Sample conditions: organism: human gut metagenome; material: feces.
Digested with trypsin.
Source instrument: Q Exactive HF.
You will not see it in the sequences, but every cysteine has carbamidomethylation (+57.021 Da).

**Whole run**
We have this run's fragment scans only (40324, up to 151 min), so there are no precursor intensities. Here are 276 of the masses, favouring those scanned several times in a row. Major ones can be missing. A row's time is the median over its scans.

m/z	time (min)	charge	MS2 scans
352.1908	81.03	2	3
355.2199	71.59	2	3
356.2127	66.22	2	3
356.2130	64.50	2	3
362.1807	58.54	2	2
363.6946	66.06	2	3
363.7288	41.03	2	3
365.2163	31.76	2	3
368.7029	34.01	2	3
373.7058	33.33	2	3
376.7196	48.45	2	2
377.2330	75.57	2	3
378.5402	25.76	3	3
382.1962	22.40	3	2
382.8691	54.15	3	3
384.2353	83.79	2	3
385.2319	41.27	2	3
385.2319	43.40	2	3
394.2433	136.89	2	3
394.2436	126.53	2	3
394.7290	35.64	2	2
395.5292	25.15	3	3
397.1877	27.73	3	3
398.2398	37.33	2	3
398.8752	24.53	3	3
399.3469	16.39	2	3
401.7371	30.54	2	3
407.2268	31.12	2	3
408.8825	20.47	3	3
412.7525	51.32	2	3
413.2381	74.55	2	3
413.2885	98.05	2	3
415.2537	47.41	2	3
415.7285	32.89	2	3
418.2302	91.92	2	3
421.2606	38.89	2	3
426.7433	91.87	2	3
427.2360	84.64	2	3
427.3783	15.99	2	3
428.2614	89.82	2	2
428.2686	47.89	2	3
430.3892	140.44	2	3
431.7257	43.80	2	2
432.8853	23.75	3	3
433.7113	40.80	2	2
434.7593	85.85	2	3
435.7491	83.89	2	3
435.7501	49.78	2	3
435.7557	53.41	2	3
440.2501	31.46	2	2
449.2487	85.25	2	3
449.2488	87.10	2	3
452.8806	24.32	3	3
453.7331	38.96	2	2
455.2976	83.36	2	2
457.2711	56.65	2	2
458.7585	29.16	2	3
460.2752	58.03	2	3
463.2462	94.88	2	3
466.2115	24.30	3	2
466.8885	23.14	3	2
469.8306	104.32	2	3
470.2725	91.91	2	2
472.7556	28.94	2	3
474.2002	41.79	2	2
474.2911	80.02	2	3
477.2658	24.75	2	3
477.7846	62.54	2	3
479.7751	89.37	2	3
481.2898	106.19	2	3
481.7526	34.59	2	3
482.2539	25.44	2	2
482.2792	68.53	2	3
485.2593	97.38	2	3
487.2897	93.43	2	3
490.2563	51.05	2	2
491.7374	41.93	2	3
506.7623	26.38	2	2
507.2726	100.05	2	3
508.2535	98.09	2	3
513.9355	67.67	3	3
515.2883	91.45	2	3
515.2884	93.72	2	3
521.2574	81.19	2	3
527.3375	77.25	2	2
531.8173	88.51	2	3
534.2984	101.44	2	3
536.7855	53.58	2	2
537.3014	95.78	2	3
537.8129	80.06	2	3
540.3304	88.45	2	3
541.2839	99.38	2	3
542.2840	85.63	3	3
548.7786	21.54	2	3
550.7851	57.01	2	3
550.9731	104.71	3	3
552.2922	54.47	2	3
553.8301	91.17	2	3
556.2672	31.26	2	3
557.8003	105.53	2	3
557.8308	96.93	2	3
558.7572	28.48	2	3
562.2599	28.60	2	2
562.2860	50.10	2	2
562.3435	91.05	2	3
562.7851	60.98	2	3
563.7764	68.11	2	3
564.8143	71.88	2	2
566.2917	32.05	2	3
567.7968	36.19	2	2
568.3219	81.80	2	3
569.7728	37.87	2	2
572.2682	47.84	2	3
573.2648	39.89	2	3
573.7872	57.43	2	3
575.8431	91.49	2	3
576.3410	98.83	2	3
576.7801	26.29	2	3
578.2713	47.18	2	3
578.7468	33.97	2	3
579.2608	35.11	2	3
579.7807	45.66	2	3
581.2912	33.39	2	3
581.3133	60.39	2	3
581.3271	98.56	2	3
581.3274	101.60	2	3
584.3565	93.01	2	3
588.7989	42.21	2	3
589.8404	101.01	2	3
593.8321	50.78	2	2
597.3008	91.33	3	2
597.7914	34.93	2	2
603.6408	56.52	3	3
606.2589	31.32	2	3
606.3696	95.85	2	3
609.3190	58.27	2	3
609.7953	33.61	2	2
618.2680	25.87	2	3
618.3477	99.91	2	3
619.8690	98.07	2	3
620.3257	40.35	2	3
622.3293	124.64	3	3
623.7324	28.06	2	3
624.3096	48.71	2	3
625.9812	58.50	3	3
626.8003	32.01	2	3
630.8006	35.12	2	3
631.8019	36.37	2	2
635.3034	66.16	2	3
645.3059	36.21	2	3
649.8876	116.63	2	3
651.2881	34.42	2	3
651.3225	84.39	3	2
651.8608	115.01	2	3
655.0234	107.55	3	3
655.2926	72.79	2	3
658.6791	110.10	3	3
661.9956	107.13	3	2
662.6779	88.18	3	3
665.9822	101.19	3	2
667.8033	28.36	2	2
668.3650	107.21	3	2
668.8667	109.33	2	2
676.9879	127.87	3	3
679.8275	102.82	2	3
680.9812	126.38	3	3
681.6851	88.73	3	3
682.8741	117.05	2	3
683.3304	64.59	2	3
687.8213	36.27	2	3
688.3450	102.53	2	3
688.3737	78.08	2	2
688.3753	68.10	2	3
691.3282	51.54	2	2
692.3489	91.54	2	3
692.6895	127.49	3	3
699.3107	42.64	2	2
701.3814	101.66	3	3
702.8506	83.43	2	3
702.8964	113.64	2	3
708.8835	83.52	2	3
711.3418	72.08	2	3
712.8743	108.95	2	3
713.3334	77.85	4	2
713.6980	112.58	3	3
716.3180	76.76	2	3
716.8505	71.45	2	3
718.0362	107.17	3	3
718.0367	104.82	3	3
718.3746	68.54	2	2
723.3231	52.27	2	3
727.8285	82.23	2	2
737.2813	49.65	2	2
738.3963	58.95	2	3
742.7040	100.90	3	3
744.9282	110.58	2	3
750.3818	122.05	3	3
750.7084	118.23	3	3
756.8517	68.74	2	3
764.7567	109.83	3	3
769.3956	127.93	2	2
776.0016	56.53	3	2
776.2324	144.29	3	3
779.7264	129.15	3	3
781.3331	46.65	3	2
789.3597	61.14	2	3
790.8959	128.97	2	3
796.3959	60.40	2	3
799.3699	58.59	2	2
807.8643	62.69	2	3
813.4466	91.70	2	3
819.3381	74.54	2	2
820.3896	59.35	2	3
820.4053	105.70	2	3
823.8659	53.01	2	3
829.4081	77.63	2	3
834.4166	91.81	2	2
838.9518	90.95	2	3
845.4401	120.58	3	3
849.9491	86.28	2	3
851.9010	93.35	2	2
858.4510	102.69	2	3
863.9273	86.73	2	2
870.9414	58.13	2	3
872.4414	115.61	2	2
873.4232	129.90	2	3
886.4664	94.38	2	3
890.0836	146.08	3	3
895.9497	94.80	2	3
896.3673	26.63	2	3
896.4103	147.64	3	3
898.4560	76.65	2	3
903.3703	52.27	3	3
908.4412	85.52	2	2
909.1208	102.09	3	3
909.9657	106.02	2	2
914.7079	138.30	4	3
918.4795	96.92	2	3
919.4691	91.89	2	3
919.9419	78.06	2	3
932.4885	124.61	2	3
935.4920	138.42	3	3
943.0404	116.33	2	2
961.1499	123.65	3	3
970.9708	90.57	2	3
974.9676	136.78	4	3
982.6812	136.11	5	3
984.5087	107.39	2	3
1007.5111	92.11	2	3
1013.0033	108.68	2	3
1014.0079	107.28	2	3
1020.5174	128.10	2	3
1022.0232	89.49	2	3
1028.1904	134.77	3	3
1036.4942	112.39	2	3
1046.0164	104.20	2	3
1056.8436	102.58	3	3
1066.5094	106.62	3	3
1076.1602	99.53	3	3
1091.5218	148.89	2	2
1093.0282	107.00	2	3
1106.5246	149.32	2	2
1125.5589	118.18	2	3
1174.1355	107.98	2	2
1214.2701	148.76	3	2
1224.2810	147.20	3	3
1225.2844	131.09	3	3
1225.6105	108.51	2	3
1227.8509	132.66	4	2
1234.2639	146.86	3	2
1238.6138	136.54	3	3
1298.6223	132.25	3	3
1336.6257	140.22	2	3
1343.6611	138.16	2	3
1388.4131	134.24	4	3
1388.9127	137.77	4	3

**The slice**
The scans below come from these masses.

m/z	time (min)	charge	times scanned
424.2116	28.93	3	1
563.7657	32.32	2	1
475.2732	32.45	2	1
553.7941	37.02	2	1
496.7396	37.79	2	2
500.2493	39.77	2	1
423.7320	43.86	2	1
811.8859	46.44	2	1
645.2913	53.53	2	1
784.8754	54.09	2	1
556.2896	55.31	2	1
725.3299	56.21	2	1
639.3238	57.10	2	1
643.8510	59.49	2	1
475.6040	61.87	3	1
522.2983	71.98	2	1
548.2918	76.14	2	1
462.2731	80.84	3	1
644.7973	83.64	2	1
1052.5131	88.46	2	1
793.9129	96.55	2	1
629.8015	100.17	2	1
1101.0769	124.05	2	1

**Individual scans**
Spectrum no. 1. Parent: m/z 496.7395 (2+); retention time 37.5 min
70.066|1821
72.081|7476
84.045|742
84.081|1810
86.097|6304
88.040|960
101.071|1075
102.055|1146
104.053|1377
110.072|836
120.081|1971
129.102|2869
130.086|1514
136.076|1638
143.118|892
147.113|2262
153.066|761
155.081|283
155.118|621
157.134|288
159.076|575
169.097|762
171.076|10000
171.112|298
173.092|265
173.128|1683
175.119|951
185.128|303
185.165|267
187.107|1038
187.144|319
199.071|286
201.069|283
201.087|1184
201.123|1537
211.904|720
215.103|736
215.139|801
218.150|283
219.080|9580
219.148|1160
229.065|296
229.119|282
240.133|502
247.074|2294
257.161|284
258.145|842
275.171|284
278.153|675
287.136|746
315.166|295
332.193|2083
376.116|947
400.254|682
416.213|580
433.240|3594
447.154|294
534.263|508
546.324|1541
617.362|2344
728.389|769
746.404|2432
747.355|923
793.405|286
Peak annotations: immonium E-H2O = 84.045, immonium K-NH3 = 84.081, immonium L/I = 86.097, a1 = 88.040, immonium Q = 101.071, immonium E = 102.055, immonium M = 104.053, y1-H2O = 129.102, y1-NH3 = 130.086, y1 = 147.113, int. AI-CO = 157.134, int. TG = 159.076, int. EA-CO = 173.092, int. AI = 185.128, int. IT-CO = 187.144, int. EA = 201.087, int. IT = 215.139, a2 = 219.080, b2-H2O = 229.065, b2 = 247.074, y2-H2O = 257.161, y2-NH3 = 258.145, y2 = 275.171, int. TGQ = 287.136, y3-NH3 = 315.166, y3 = 332.193, b3 = 376.116, y4-NH3 = 416.213, y4 = 433.240, b4 = 447.154, y5 = 546.324, y6 = 617.362, y7-H2O = 728.389, y7 = 746.404
Rank 1: DMEAITGQK (prob. 0.99)

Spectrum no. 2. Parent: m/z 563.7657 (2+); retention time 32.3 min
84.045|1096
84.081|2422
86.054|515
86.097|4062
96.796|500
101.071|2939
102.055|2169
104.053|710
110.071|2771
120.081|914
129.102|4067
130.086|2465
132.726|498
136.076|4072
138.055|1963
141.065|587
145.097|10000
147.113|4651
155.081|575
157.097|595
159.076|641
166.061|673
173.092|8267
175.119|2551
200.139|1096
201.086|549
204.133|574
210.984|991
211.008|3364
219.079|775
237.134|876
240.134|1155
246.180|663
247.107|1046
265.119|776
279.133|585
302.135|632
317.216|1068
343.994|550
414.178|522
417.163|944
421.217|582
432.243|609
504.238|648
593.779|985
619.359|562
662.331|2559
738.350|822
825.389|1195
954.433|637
Peak annotations: immonium E-H2O = 84.045, immonium K-NH3 = 84.081, immonium E = 102.055, immonium M = 104.053, immonium F = 120.081, y1-H2O = 129.102, y1-NH3 = 130.086, a2 = 145.097, y1 = 147.113, b2-H2O = 155.081, b2 = 173.092, y2 = 246.180, b3 = 302.135, y8-H2O^2+ = 504.238, y6 = 825.389, y7 = 954.433
Rank 1: TAEFWDMVK (prob. 0.85); else another sequence or form (prob. 0.15)

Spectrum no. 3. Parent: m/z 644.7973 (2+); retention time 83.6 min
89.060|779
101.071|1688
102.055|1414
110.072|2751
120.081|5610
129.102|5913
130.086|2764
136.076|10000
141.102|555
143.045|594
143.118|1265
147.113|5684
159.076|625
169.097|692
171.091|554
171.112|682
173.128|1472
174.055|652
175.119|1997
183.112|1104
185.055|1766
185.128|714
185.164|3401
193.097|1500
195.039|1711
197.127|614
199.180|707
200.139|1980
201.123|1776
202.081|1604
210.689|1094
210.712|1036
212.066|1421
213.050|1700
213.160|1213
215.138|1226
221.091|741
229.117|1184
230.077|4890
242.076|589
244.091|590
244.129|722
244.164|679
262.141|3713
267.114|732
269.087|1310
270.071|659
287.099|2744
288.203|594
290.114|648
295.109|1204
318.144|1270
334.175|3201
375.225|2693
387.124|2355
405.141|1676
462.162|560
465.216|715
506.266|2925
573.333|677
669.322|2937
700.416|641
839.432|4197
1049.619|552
Peak annotations: y1-H2O = 129.102, y1-NH3 = 130.086, immonium Y = 136.076, int. GL-CO = 143.118, y1 = 147.113, int. GL = 171.112, int. GY-CO = 193.097, int. LD-CO = 201.123, a2 = 202.081, b2-H2O = 212.066, b2-NH3 = 213.050, int. GY = 221.091, int. LD = 229.117, b2 = 230.077, y2-H2O = 244.129, y2 = 262.141, int. YM-CO = 267.114, b3-H2O = 269.087, b3-NH3 = 270.071, b3 = 287.099, int. YM = 295.109, int. YGL = 334.175, y3 = 375.225, int. GLYM = 465.216, y4 = 506.266, y5 = 669.322, y7 = 839.432
Rank 1: DNGYGLYMLDK (prob. 0.99)

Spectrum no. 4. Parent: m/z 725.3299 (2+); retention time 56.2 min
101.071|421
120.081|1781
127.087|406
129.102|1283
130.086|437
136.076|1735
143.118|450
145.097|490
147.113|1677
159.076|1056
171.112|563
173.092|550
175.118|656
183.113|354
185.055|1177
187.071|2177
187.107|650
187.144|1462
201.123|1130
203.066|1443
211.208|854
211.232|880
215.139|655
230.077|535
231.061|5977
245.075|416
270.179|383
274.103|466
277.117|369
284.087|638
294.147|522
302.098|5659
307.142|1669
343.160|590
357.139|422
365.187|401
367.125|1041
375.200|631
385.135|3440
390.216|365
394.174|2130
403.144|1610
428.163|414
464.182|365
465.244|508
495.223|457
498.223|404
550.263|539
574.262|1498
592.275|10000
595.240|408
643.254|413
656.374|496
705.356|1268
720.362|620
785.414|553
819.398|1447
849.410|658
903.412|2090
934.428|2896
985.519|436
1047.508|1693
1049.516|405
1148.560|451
Peak annotations: y1-H2O = 129.102, y1-NH3 = 130.086, int. AT-CO = 145.097, y1 = 147.113, int. DA-CO = 159.076, int. AT = 173.092, int. DA = 187.071, int. TL-CO = 187.144, a2 = 203.066, int. TL = 215.139, int. DN = 230.077, b2 = 231.061, a3 = 274.103, b3-H2O = 284.087, b3 = 302.098, y2 = 307.142, int. LDN = 343.160, b4-H2O = 385.135, y3 = 394.174, b4 = 403.144, y4 = 495.223, b5-H2O = 498.223, y5-H2O = 574.262, y5 = 592.275, y6 = 705.356, y7 = 819.398, y8 = 934.428, y9 = 1047.508, y10 = 1148.560
Rank 1: DDATLDNLPTSCK (prob. 0.50); else DDATLDNIPTSCK (prob. 0.50)
Leucine and isoleucine cannot be told apart here.

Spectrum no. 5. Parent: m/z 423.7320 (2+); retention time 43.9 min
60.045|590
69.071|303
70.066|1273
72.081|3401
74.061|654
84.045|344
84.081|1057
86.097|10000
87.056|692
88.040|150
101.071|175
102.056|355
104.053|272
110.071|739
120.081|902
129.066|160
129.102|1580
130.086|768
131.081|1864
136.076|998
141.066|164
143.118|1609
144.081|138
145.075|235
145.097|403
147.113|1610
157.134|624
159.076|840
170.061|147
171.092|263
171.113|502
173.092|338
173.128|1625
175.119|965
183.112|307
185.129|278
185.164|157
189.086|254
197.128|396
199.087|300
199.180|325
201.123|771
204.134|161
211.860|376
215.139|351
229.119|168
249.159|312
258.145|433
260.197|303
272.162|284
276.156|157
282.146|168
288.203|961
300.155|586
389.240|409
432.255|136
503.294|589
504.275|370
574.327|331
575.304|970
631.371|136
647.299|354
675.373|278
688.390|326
Peak annotations: a1 = 60.045, immonium E-H2O = 84.045, immonium K-NH3 = 84.081, immonium L/I = 86.097, immonium D = 88.040, immonium E = 102.056, y1-H2O = 129.102, y1-NH3 = 130.086, a2 = 131.081, b2-H2O = 141.066, y1 = 147.113, int. AI-CO = 157.134, b2 = 159.076, int. AI = 185.129, int. DL-CO = 201.123, int. DL = 229.119, y2-H2O = 258.145, b3 = 272.162, y2 = 276.156, int. IAD = 300.155, y3 = 389.240, y5 = 575.304, y6 = 688.390
Rank 1: SAIADLEK (prob. 0.85); else another sequence or form (prob. 0.15)

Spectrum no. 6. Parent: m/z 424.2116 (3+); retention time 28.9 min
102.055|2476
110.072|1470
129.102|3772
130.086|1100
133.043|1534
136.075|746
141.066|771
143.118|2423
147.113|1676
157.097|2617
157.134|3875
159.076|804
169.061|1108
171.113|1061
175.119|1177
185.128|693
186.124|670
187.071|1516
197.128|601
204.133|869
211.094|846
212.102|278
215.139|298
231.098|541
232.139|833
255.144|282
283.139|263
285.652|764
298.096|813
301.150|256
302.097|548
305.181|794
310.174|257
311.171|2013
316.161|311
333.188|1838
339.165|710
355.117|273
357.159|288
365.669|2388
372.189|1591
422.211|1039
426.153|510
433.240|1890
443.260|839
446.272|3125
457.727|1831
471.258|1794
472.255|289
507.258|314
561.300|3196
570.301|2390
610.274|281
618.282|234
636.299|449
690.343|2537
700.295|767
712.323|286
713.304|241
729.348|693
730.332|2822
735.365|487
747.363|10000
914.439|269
Peak annotations: a1 = 102.055, immonium H = 110.072, y1-H2O = 129.102, y1-NH3 = 130.086, immonium C(cam) = 133.043, y1 = 147.113, a2 = 159.076, b2-H2O = 169.061, y2-H2O = 186.124, b2 = 187.071, y2 = 204.133, y6^2+ = 285.652, y3 = 305.181, b4-H2O = 339.165, int. CHG = 355.117, y7-NH3^2+ = 357.159, y7^2+ = 365.669, y8^2+ = 422.211, int. CHGA = 426.153, y5 = 433.240, y9^2+ = 457.727, y10^2+ = 507.258, y6 = 570.301, y7-H2O = 712.323, y7-NH3 = 713.304, y7 = 730.332, y9 = 914.439
Rank 1: EGAVAICHGATGK (prob. 0.99)

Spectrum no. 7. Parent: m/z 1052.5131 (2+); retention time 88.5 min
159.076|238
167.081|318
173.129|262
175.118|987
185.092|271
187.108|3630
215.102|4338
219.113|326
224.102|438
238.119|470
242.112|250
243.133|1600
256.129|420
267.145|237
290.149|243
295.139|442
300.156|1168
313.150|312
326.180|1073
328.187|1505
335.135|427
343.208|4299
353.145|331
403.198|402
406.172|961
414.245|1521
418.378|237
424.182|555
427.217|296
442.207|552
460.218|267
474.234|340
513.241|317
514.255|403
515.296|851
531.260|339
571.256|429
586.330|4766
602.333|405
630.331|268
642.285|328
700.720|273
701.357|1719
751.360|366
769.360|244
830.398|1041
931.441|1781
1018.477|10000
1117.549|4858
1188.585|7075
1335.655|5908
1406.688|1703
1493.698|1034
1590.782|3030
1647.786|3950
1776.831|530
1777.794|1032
Peak annotations: int. SA = 159.076, int. PS-H2O = 167.081, y1 = 175.118, int. PS = 185.092, a2 = 187.108, b2 = 215.102, int. AF = 219.113, int. GPS-H2O = 224.102, int. PSA-H2O = 238.119, int. GPS = 242.112, int. LE = 243.133, int. PSA = 256.129, int. AFA = 290.149, int. LEG = 300.156, int. GPSA = 313.150, y3-NH3 = 326.180, b3 = 328.187, y3 = 343.208, int. PSAF = 403.198, y4 = 414.245, int. PSAFA = 474.234, b5 = 514.255, y5 = 515.296, y6 = 586.330, y7 = 701.357, b8-H2O = 751.360, y8 = 830.398, y9 = 931.441, y10 = 1018.477, y11 = 1117.549, y12 = 1188.585, y13 = 1335.655, y14 = 1406.688, y16 = 1590.782, y17 = 1647.786, y18 = 1776.831
Rank 1: DVLEGPSAFAVSTEDATAPAR (prob. 0.99)

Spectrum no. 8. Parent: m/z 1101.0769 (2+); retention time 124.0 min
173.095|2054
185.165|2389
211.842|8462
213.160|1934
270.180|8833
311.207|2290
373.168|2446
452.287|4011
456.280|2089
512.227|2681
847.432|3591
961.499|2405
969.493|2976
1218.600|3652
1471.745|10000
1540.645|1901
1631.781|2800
Peak annotations: a2 = 185.165, b2 = 213.160, b3 = 270.180, y3-H2O = 373.168, b5 = 456.280, int. PGVEE = 512.227, y7 = 847.432, y10 = 1218.600, y13 = 1471.745, y14 = 1631.781
Rank 1: VLGVSLCPGVEEITELIEDK at M+1 (prob. 0.90)

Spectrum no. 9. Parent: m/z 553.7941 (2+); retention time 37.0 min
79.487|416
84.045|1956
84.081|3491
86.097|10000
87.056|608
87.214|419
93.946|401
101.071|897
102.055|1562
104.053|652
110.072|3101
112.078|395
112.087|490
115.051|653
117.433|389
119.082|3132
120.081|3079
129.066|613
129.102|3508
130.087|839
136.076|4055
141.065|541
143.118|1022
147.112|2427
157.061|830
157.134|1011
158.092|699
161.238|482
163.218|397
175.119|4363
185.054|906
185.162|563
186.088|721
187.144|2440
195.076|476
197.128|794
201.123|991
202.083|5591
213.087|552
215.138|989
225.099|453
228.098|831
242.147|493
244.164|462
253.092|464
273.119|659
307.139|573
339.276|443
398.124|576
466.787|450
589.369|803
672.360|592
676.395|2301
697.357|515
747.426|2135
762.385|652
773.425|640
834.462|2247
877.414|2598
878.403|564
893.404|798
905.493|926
Peak annotations: immonium L/I = 86.097, immonium N = 87.056, immonium R-NH3 = 112.087, y1-NH3 = 158.092, y1 = 175.119, b2-NH3 = 185.054, b2 = 202.083, b3 = 273.119, y5 = 589.369, y6 = 676.395, y7 = 747.426, y8 = 834.462, y9 = 905.493
Rank 1: SNASASSTLIR (prob. 0.99)

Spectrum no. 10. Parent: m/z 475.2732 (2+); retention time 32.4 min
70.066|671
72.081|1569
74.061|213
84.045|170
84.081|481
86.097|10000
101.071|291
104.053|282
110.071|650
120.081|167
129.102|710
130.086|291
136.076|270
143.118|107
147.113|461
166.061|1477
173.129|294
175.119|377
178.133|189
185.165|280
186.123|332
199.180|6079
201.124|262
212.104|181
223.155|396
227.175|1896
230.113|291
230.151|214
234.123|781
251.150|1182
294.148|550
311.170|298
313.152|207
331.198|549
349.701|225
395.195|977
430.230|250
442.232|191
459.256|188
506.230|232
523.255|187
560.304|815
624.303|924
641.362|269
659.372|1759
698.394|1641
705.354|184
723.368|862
Peak annotations: -
Rank 1: none found

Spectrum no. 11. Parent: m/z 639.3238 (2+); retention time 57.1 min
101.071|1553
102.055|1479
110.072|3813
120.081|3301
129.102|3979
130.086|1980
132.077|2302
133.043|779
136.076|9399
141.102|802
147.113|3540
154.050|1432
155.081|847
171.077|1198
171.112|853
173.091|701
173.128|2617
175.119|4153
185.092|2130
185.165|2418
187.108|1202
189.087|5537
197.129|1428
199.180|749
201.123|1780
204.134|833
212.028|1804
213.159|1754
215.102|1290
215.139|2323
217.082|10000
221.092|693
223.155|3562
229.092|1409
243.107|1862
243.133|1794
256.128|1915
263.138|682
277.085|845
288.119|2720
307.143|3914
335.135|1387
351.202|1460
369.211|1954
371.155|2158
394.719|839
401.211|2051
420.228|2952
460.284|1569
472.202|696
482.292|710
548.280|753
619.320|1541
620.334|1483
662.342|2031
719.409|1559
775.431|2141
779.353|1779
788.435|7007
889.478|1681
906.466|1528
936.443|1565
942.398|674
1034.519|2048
Peak annotations: immonium E = 102.055, y1-H2O = 129.102, y1-NH3 = 130.086, immonium C(cam) = 133.043, y1 = 147.113, a2 = 189.087, b2 = 217.082, int. PAS = 256.128, b3 = 288.119, y2 = 307.143, int. PASI = 369.211, b4-H2O = 371.155, y7^2+ = 394.719, y3 = 420.228, b5-H2O = 472.202, int. PASII = 482.292, y7 = 788.435, y8 = 889.478
Rank 1: SEATTPASIICK (prob. 0.99)

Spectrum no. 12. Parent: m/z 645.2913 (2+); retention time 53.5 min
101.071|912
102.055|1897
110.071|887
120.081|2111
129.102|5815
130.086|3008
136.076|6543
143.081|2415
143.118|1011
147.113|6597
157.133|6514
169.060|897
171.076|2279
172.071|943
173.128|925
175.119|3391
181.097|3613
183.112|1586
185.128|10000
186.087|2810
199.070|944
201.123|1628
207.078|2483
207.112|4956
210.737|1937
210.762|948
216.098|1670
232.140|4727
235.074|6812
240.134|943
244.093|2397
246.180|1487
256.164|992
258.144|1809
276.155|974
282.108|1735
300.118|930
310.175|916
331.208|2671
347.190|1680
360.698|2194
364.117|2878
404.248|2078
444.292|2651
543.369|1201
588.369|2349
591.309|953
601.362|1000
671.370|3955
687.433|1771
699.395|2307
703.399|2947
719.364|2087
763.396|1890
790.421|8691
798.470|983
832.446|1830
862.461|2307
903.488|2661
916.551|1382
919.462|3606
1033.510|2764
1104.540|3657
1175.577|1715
Peak annotations: immonium E = 102.055, y1-H2O = 129.102, y1-NH3 = 130.086, immonium Y = 136.076, y1 = 147.113, b2-CH4SO = 171.076, a2 = 207.078, b2 = 235.074, y2-H2O = 258.144, y2 = 276.155, b3-CH4SO = 300.118, y3 = 347.190, b3 = 364.117, y7-CH4SO = 699.395, y7 = 763.396, y8-CH4SO = 862.461
Rank 1: M[Oxidation]SEYGVM[Oxidation]LAEK (prob. 0.99)
Likely interfering peptide: IAANESCVIVGR [z=2] - y1 = 175.119, b2 = 185.128, y2 = 232.140, b3 = 256.164, y3 = 331.208, y4 = 444.292, y6 = 703.399, y7 = 790.421, y8 = 919.462, y9 = 1033.510, y10 = 1104.540, y11 = 1175.577

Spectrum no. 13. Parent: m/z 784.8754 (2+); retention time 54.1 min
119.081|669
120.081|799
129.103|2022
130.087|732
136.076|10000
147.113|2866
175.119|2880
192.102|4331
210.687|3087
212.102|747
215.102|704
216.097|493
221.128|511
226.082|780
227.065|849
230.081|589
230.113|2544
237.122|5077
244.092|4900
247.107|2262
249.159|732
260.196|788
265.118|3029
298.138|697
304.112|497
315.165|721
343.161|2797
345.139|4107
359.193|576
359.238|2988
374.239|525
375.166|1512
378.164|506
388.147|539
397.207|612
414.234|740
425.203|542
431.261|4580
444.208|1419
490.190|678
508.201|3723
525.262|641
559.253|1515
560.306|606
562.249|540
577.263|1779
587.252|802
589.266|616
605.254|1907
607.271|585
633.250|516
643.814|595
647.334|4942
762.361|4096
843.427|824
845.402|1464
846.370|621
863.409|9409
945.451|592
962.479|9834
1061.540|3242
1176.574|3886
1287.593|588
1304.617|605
Peak annotations: y1-H2O = 129.103, y1-NH3 = 130.087, immonium Y = 136.076, y1 = 147.113, int. TQ-H2O = 212.102, int. DV = 215.102, int. QD-CO = 216.097, int. TQ = 230.113, a2 = 237.122, int. QD = 244.092, b2-H2O = 247.107, y2 = 260.196, b2 = 265.118, int. TDS = 304.112, int. QDV = 343.161, int. TQD = 345.139, y3 = 374.239, b3-H2O = 375.166, int. SEGN = 388.147, y4-NH3 = 414.234, y4 = 431.261, int. TQDV = 444.208, b4-H2O = 490.190, b4 = 508.201, y5 = 560.306, b5-H2O = 589.266, b5 = 607.271, y12-H2O^2+ = 643.814, y6 = 647.334, y7 = 762.361, y8-H2O = 845.402, y8 = 863.409, y9-NH3 = 945.451, y9 = 962.479, y10 = 1061.540, y11 = 1176.574, y12-NH3 = 1287.593
Rank 1: YTQDVVTDSEGNLK (prob. 0.99)

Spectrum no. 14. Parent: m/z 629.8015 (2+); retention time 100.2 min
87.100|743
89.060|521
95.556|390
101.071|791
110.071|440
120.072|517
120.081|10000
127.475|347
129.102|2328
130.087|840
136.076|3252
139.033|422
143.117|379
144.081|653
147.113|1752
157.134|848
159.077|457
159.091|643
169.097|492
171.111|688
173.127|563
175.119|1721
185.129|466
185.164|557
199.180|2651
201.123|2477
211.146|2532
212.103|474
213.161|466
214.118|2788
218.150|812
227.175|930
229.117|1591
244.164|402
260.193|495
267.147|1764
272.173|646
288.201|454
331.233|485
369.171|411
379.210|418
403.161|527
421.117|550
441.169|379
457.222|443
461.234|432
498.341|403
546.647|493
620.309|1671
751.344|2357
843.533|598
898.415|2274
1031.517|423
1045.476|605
Peak annotations: immonium F = 120.081, y1-H2O = 129.102, y1-NH3 = 130.087, y1 = 147.113, int. LA-CO = 157.134, int. LA = 185.129, y2-NH3 = 201.123, b3 = 214.118, y2 = 218.150, y3 = 331.233, int. CEL = 403.161, int. MCE = 421.117, y5 = 620.309, y6 = 751.344, y7 = 898.415, y8 = 1045.476
Rank 1: GGVFFMCELAK (prob. 0.99)

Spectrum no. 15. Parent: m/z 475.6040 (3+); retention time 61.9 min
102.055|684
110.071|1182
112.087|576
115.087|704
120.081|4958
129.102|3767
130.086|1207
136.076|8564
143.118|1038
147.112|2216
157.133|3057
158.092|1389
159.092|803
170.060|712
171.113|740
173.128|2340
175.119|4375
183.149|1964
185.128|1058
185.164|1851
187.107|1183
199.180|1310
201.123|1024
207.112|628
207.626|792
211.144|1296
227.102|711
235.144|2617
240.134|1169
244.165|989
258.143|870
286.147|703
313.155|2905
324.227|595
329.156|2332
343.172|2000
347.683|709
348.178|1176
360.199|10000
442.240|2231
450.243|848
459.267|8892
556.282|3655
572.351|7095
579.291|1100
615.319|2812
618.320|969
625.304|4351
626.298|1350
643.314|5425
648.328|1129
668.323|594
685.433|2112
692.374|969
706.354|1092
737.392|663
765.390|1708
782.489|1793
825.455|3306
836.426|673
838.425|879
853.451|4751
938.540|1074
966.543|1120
Peak annotations: immonium E = 102.055, immonium R-NH3 = 112.087, y1-NH3 = 158.092, y1 = 175.119, int. PLL = 324.227, y3-NH3 = 442.240, y3 = 459.267, y4 = 572.351, b6-H2O = 625.304, b6-NH3 = 626.298, b6 = 643.314, y5 = 685.433, y6 = 782.489, b8-NH3 = 836.426, b8 = 853.451, b9 = 966.543
Rank 1: NQGLETPLLQRR (prob. 0.65); else another sequence or form (prob. 0.35)

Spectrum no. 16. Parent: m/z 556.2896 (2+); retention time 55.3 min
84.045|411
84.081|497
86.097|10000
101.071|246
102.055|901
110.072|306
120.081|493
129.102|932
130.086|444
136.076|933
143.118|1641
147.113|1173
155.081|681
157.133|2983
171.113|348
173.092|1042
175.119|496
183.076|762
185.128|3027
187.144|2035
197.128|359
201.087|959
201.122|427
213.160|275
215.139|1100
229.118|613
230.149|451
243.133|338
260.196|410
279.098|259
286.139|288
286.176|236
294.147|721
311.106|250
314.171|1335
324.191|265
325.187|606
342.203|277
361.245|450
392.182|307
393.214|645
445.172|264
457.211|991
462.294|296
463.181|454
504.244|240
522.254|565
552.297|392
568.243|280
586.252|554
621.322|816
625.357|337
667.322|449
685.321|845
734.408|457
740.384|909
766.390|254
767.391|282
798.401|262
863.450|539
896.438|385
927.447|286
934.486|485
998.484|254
Peak annotations: immonium E-H2O = 84.045, immonium K-NH3 = 84.081, immonium L/I = 86.097, immonium E = 102.055, y1-H2O = 129.102, y1-NH3 = 130.086, immonium Y = 136.076, y1 = 147.113, a2 = 157.133, int. AE-CO = 173.092, int. AE-H2O = 183.076, b2 = 185.128, int. AE = 201.087, int. VE-CO = 201.122, int. IV = 213.160, int. EI-CO = 215.139, int. VE = 229.118, y2-CH4SO = 230.149, int. EI = 243.133, a3 = 286.176, y2 = 294.147, int. YM[Oxidation] = 311.106, b3 = 314.171, int. EIV-H2O = 324.191, int. EIV = 342.203, int. VEY = 392.182, y3-CH4SO = 393.214, y3 = 457.211, y4-CH4SO = 522.254, y4-H2O = 568.243, y4 = 586.252, y5-CH4SO = 621.322, y5 = 685.321, y6-CH4SO = 734.408, y6 = 798.401, y7-CH4SO = 863.450, y7 = 927.447, y8-CH4SO = 934.486, y8 = 998.484
Rank 1: IAEIVEYM[Oxidation]K (prob. 0.99)

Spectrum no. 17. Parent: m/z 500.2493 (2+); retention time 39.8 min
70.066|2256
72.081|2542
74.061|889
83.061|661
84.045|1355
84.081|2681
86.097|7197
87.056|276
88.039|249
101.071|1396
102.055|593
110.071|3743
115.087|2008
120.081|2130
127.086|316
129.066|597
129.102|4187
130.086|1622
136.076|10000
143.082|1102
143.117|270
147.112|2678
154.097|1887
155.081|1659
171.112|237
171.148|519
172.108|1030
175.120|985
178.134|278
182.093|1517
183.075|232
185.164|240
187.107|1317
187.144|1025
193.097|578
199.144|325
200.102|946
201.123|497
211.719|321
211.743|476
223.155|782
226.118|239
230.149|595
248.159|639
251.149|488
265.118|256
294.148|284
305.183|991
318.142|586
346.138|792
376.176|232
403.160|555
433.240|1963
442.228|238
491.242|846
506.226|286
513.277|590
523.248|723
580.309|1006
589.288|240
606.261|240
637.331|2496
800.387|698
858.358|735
Peak annotations: immonium T = 74.061, immonium Q-NH3 = 84.045, immonium K-NH3 = 84.081, a1 = 101.071, immonium F = 120.081, int. GA = 129.066, y1-H2O = 129.102, y1-NH3 = 130.086, immonium Y = 136.076, y1 = 147.112, a2 = 172.108, b2-H2O = 182.093, b2-NH3 = 183.075, b2 = 200.102, y2-H2O = 230.149, y2 = 248.159, y3 = 305.183, b3-NH3 = 346.138, b4-NH3 = 403.160, y5 = 433.240, parent-H2O^2+ = 491.242, y6 = 580.309, b6-H2O = 606.261, y7 = 637.331, y8 = 800.387
Rank 1: QAYGFGAGTK (prob. 0.99)

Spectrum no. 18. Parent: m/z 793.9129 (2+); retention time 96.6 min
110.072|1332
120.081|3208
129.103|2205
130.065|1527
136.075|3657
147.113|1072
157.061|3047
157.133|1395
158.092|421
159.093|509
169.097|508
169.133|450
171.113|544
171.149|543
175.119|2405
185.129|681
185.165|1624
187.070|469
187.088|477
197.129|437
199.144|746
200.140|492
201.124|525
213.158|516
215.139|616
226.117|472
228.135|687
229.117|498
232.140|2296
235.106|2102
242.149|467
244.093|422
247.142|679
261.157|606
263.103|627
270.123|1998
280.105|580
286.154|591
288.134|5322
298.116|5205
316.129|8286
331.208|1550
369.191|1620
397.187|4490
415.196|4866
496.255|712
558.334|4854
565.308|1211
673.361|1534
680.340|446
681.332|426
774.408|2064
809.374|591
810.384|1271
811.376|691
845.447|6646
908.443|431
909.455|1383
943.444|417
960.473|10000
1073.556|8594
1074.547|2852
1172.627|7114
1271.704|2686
Peak annotations: y1-NH3 = 158.092, immonium W = 159.093, int. VV-CO = 171.149, y1 = 175.119, int. VI-CO = 185.165, int. DA = 187.070, int. VV = 199.144, int. QV-CO = 200.140, int. ID-CO = 201.124, int. VI = 213.158, int. QV = 228.135, int. ID = 229.117, y2 = 232.140, int. DQ = 244.093, int. WV = 286.154, a2 = 288.134, b2-H2O = 298.116, b2 = 316.129, y3 = 331.208, b3-H2O = 397.187, b3 = 415.196, b4-H2O = 496.255, y5 = 558.334, y6 = 673.361, y7 = 774.408, y8 = 845.447, y9-NH3 = 943.444, y9 = 960.473, y10 = 1073.556, y10 iso1 = 1074.547, y11 = 1172.627, y12 = 1271.704
Rank 1: EWVVIDATDQVVGR (prob. 0.99)

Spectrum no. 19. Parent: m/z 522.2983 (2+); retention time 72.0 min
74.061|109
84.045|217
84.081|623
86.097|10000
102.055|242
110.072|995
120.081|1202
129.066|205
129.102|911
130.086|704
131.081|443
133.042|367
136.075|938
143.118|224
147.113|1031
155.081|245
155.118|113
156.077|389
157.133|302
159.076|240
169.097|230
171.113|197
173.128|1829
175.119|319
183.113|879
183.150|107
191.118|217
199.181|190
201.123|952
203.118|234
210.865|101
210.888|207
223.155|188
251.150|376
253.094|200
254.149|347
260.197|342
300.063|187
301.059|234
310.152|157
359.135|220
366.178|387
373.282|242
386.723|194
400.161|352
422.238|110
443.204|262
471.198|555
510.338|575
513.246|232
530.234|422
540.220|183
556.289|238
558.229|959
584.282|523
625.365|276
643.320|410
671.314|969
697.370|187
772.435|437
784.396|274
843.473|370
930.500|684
Peak annotations: immonium K-NH3 = 84.081, immonium L/I = 86.097, immonium H = 110.072, immonium F = 120.081, y1-H2O = 129.102, y1-NH3 = 130.086, int. SA-CO = 131.081, y1 = 147.113, int. SA = 159.076, a2 = 173.128, b2-H2O = 183.113, b2 = 201.123, int. HI-CO = 223.155, int. HI = 251.150, int. DH = 253.094, b3-H2O = 254.149, y2 = 260.197, int. DHI = 366.178, y3 = 373.282, y6^2+ = 386.723, int. FDH = 400.161, y7^2+ = 422.238, int. AFDH = 471.198, y4 = 510.338, int. FDHI = 513.246, y5 = 625.365, a6 = 643.320, b6 = 671.314, y6 = 772.435, b7 = 784.396, y7 = 843.473, y8 = 930.500
Rank 1: ISAFDHILK (prob. 0.99)

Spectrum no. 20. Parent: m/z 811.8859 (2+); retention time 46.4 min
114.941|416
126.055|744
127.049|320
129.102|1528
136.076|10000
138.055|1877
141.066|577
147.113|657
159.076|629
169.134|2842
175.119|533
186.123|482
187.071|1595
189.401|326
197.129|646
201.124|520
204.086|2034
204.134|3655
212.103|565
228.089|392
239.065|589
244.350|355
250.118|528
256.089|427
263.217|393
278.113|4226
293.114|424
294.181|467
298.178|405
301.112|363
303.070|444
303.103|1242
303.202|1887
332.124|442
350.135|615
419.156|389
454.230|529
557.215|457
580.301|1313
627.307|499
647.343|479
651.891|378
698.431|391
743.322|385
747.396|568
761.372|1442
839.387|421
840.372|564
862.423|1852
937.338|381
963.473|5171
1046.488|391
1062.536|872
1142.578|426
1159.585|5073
Peak annotations: y1-H2O = 129.102, immonium Y = 136.076, y1 = 147.113, a2 = 159.076, int. PV-CO = 169.134, y2-H2O = 186.123, b2 = 187.071, int. PV = 197.129, int. VT = 201.124, y2 = 204.134, int. NP = 212.103, int. YN-CO = 250.118, int. YN = 278.113, int. EY = 293.114, int. PVT = 298.178, y3 = 303.202, b3-H2O = 332.124, b3 = 350.135, y11^2+ = 580.301, int. PVTTNN = 627.307, y6 = 647.343, y9 = 963.473, y10 = 1062.536, y11-NH3 = 1142.578, y11 = 1159.585
Rank 1: GEYNPVTTNNTEVGK (prob. 0.99)

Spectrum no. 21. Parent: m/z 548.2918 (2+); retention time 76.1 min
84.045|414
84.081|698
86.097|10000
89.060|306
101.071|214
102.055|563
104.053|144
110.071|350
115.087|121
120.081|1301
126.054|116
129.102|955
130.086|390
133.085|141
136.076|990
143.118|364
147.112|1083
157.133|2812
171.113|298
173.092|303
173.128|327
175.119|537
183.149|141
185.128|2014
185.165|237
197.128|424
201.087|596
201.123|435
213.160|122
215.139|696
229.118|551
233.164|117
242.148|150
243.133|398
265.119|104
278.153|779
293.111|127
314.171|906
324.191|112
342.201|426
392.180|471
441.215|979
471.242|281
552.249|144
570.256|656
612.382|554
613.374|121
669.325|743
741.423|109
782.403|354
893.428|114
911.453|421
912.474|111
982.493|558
Compared with scan 16, the neutral mass is about 16.00 Da lighter. Shared peaks include that scan's b2, b3 and y1. Moved by the same mass: scan 16's y2 to 278.153, y3 to 441.215, y4 to 570.256, y5 to 669.325, y6 to 782.403.
Peak annotations: immonium E-H2O = 84.045, immonium K-NH3 = 84.081, immonium L/I = 86.097, immonium E = 102.055, immonium M = 104.053, y1-H2O = 129.102, y1-NH3 = 130.086, immonium Y = 136.076, y1 = 147.112, a2 = 157.133, int. AE-CO = 173.092, b2 = 185.128, int. IV-CO = 185.165, int. AE = 201.087, int. VE-CO = 201.123, int. IV = 213.160, int. EI-CO = 215.139, int. VE = 229.118, int. EI = 243.133, int. EY-CO = 265.119, y2 = 278.153, int. EY = 293.111, b3 = 314.171, int. EIV-H2O = 324.191, int. EIV = 342.201, int. VEY = 392.180, y3 = 441.215, int. EIVE = 471.242, y4-H2O = 552.249, y4 = 570.256, y5 = 669.325, y6 = 782.403, y7 = 911.453, y8 = 982.493
Rank 1: IAEIVEYMK (prob. 0.99)

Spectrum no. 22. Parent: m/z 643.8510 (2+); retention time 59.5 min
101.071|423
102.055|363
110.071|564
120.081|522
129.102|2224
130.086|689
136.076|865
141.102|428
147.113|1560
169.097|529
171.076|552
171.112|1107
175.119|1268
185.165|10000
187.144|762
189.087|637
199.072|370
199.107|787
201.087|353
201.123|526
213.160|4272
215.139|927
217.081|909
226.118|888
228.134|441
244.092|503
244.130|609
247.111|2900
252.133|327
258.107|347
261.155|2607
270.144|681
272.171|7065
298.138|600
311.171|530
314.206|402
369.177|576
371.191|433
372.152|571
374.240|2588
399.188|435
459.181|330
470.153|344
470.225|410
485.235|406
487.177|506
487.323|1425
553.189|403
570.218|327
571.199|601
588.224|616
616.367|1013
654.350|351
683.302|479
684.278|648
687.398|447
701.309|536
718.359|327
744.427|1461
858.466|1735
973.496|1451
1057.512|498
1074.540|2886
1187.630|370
Peak annotations: immonium E = 102.055, y1-H2O = 129.102, y1-NH3 = 130.086, y1 = 147.113, a2 = 185.165, int. LT-CO = 187.144, int. TD-CO = 189.087, int. TD-H2O = 199.072, int. AE = 201.087, b2 = 213.160, int. LT = 215.139, int. TD = 217.081, int. LN = 228.134, y2-NH3 = 244.130, int. GAE = 258.107, y2 = 261.155, b3 = 314.206, int. GAEI = 371.191, int. NGAE = 372.152, y3 = 374.240, y4 = 487.323, y5 = 616.367, y6 = 687.398, y7 = 744.427, y8 = 858.466, y9 = 973.496, y10-NH3 = 1057.512, y10 = 1074.540, y11 = 1187.630
Rank 1: VLTDNGAEILNK (prob. 0.99)
Likely interfering peptide: TPAEAVAM[Oxidation]IDPR [z=2] - y1 = 175.119, b2 = 199.107, b3 = 270.144, y2 = 272.171, b4 = 399.188, b5 = 470.225, y6 = 718.359

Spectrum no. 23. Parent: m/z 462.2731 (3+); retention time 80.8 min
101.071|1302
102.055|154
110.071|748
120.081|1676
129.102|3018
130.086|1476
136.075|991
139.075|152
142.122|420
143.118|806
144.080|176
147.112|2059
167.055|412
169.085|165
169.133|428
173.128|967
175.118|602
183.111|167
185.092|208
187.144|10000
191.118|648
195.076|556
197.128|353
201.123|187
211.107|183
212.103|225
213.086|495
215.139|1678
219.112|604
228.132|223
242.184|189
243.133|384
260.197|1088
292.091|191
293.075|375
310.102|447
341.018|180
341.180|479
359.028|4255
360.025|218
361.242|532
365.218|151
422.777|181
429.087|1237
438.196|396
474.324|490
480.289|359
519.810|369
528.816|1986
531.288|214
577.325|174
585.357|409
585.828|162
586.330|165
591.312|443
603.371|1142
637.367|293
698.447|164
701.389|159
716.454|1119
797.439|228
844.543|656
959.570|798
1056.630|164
Peak annotations: immonium E = 102.055, y1-H2O = 129.102, y1-NH3 = 130.086, y1 = 147.112, int. PD-CO = 185.092, a2 = 187.144, b2-H2O = 197.128, int. NP = 212.103, int. PD = 213.086, b2 = 215.139, int. LN = 228.132, y2-H2O = 242.184, int. LE = 243.133, y2 = 260.197, int. PDK = 341.180, y3 = 361.242, y7^2+ = 422.777, y4 = 474.324, y8^2+ = 480.289, y9-H2O^2+ = 519.810, y9^2+ = 528.816, y10-NH3^2+ = 577.325, y5-H2O = 585.357, y10^2+ = 585.828, y5-NH3 = 586.330, y5 = 603.371, y6-H2O = 698.447, y6 = 716.454, y7 = 844.543, y8 = 959.570, y9 = 1056.630
Rank 1: TLNPDKLELTLK (prob. 0.99)

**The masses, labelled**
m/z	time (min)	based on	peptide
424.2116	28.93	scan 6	EGAVAICHGATGK
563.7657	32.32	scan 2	TAEFWDMVK
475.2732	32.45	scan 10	unlabelled
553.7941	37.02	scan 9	SNASASSTLIR
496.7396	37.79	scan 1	DMEAITGQK
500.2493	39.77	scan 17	QAYGFGAGTK
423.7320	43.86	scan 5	SAIADLEK
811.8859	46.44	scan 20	GEYNPVTTNNTEVGK
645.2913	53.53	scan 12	M[Oxidation]SEYGVM[Oxidation]LAEK
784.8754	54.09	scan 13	YTQDVVTDSEGNLK
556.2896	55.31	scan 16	IAEIVEYM[Oxidation]K
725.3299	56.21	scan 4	DDATLDNLPTSCK (I or L uncertain)
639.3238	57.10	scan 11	SEATTPASIICK
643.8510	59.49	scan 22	VLTDNGAEILNK
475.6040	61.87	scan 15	NQGLETPLLQRR (uncertain)
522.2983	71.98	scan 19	ISAFDHILK
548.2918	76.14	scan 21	IAEIVEYMK
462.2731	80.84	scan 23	TLNPDKLELTLK
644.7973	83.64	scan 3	DNGYGLYMLDK
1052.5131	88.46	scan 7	DVLEGPSAFAVSTEDATAPAR
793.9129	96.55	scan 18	EWVVIDATDQVVGR
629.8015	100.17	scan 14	GGVFFMCELAK
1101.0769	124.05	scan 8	VLGVSLCPGVEEITELIEDK at M+1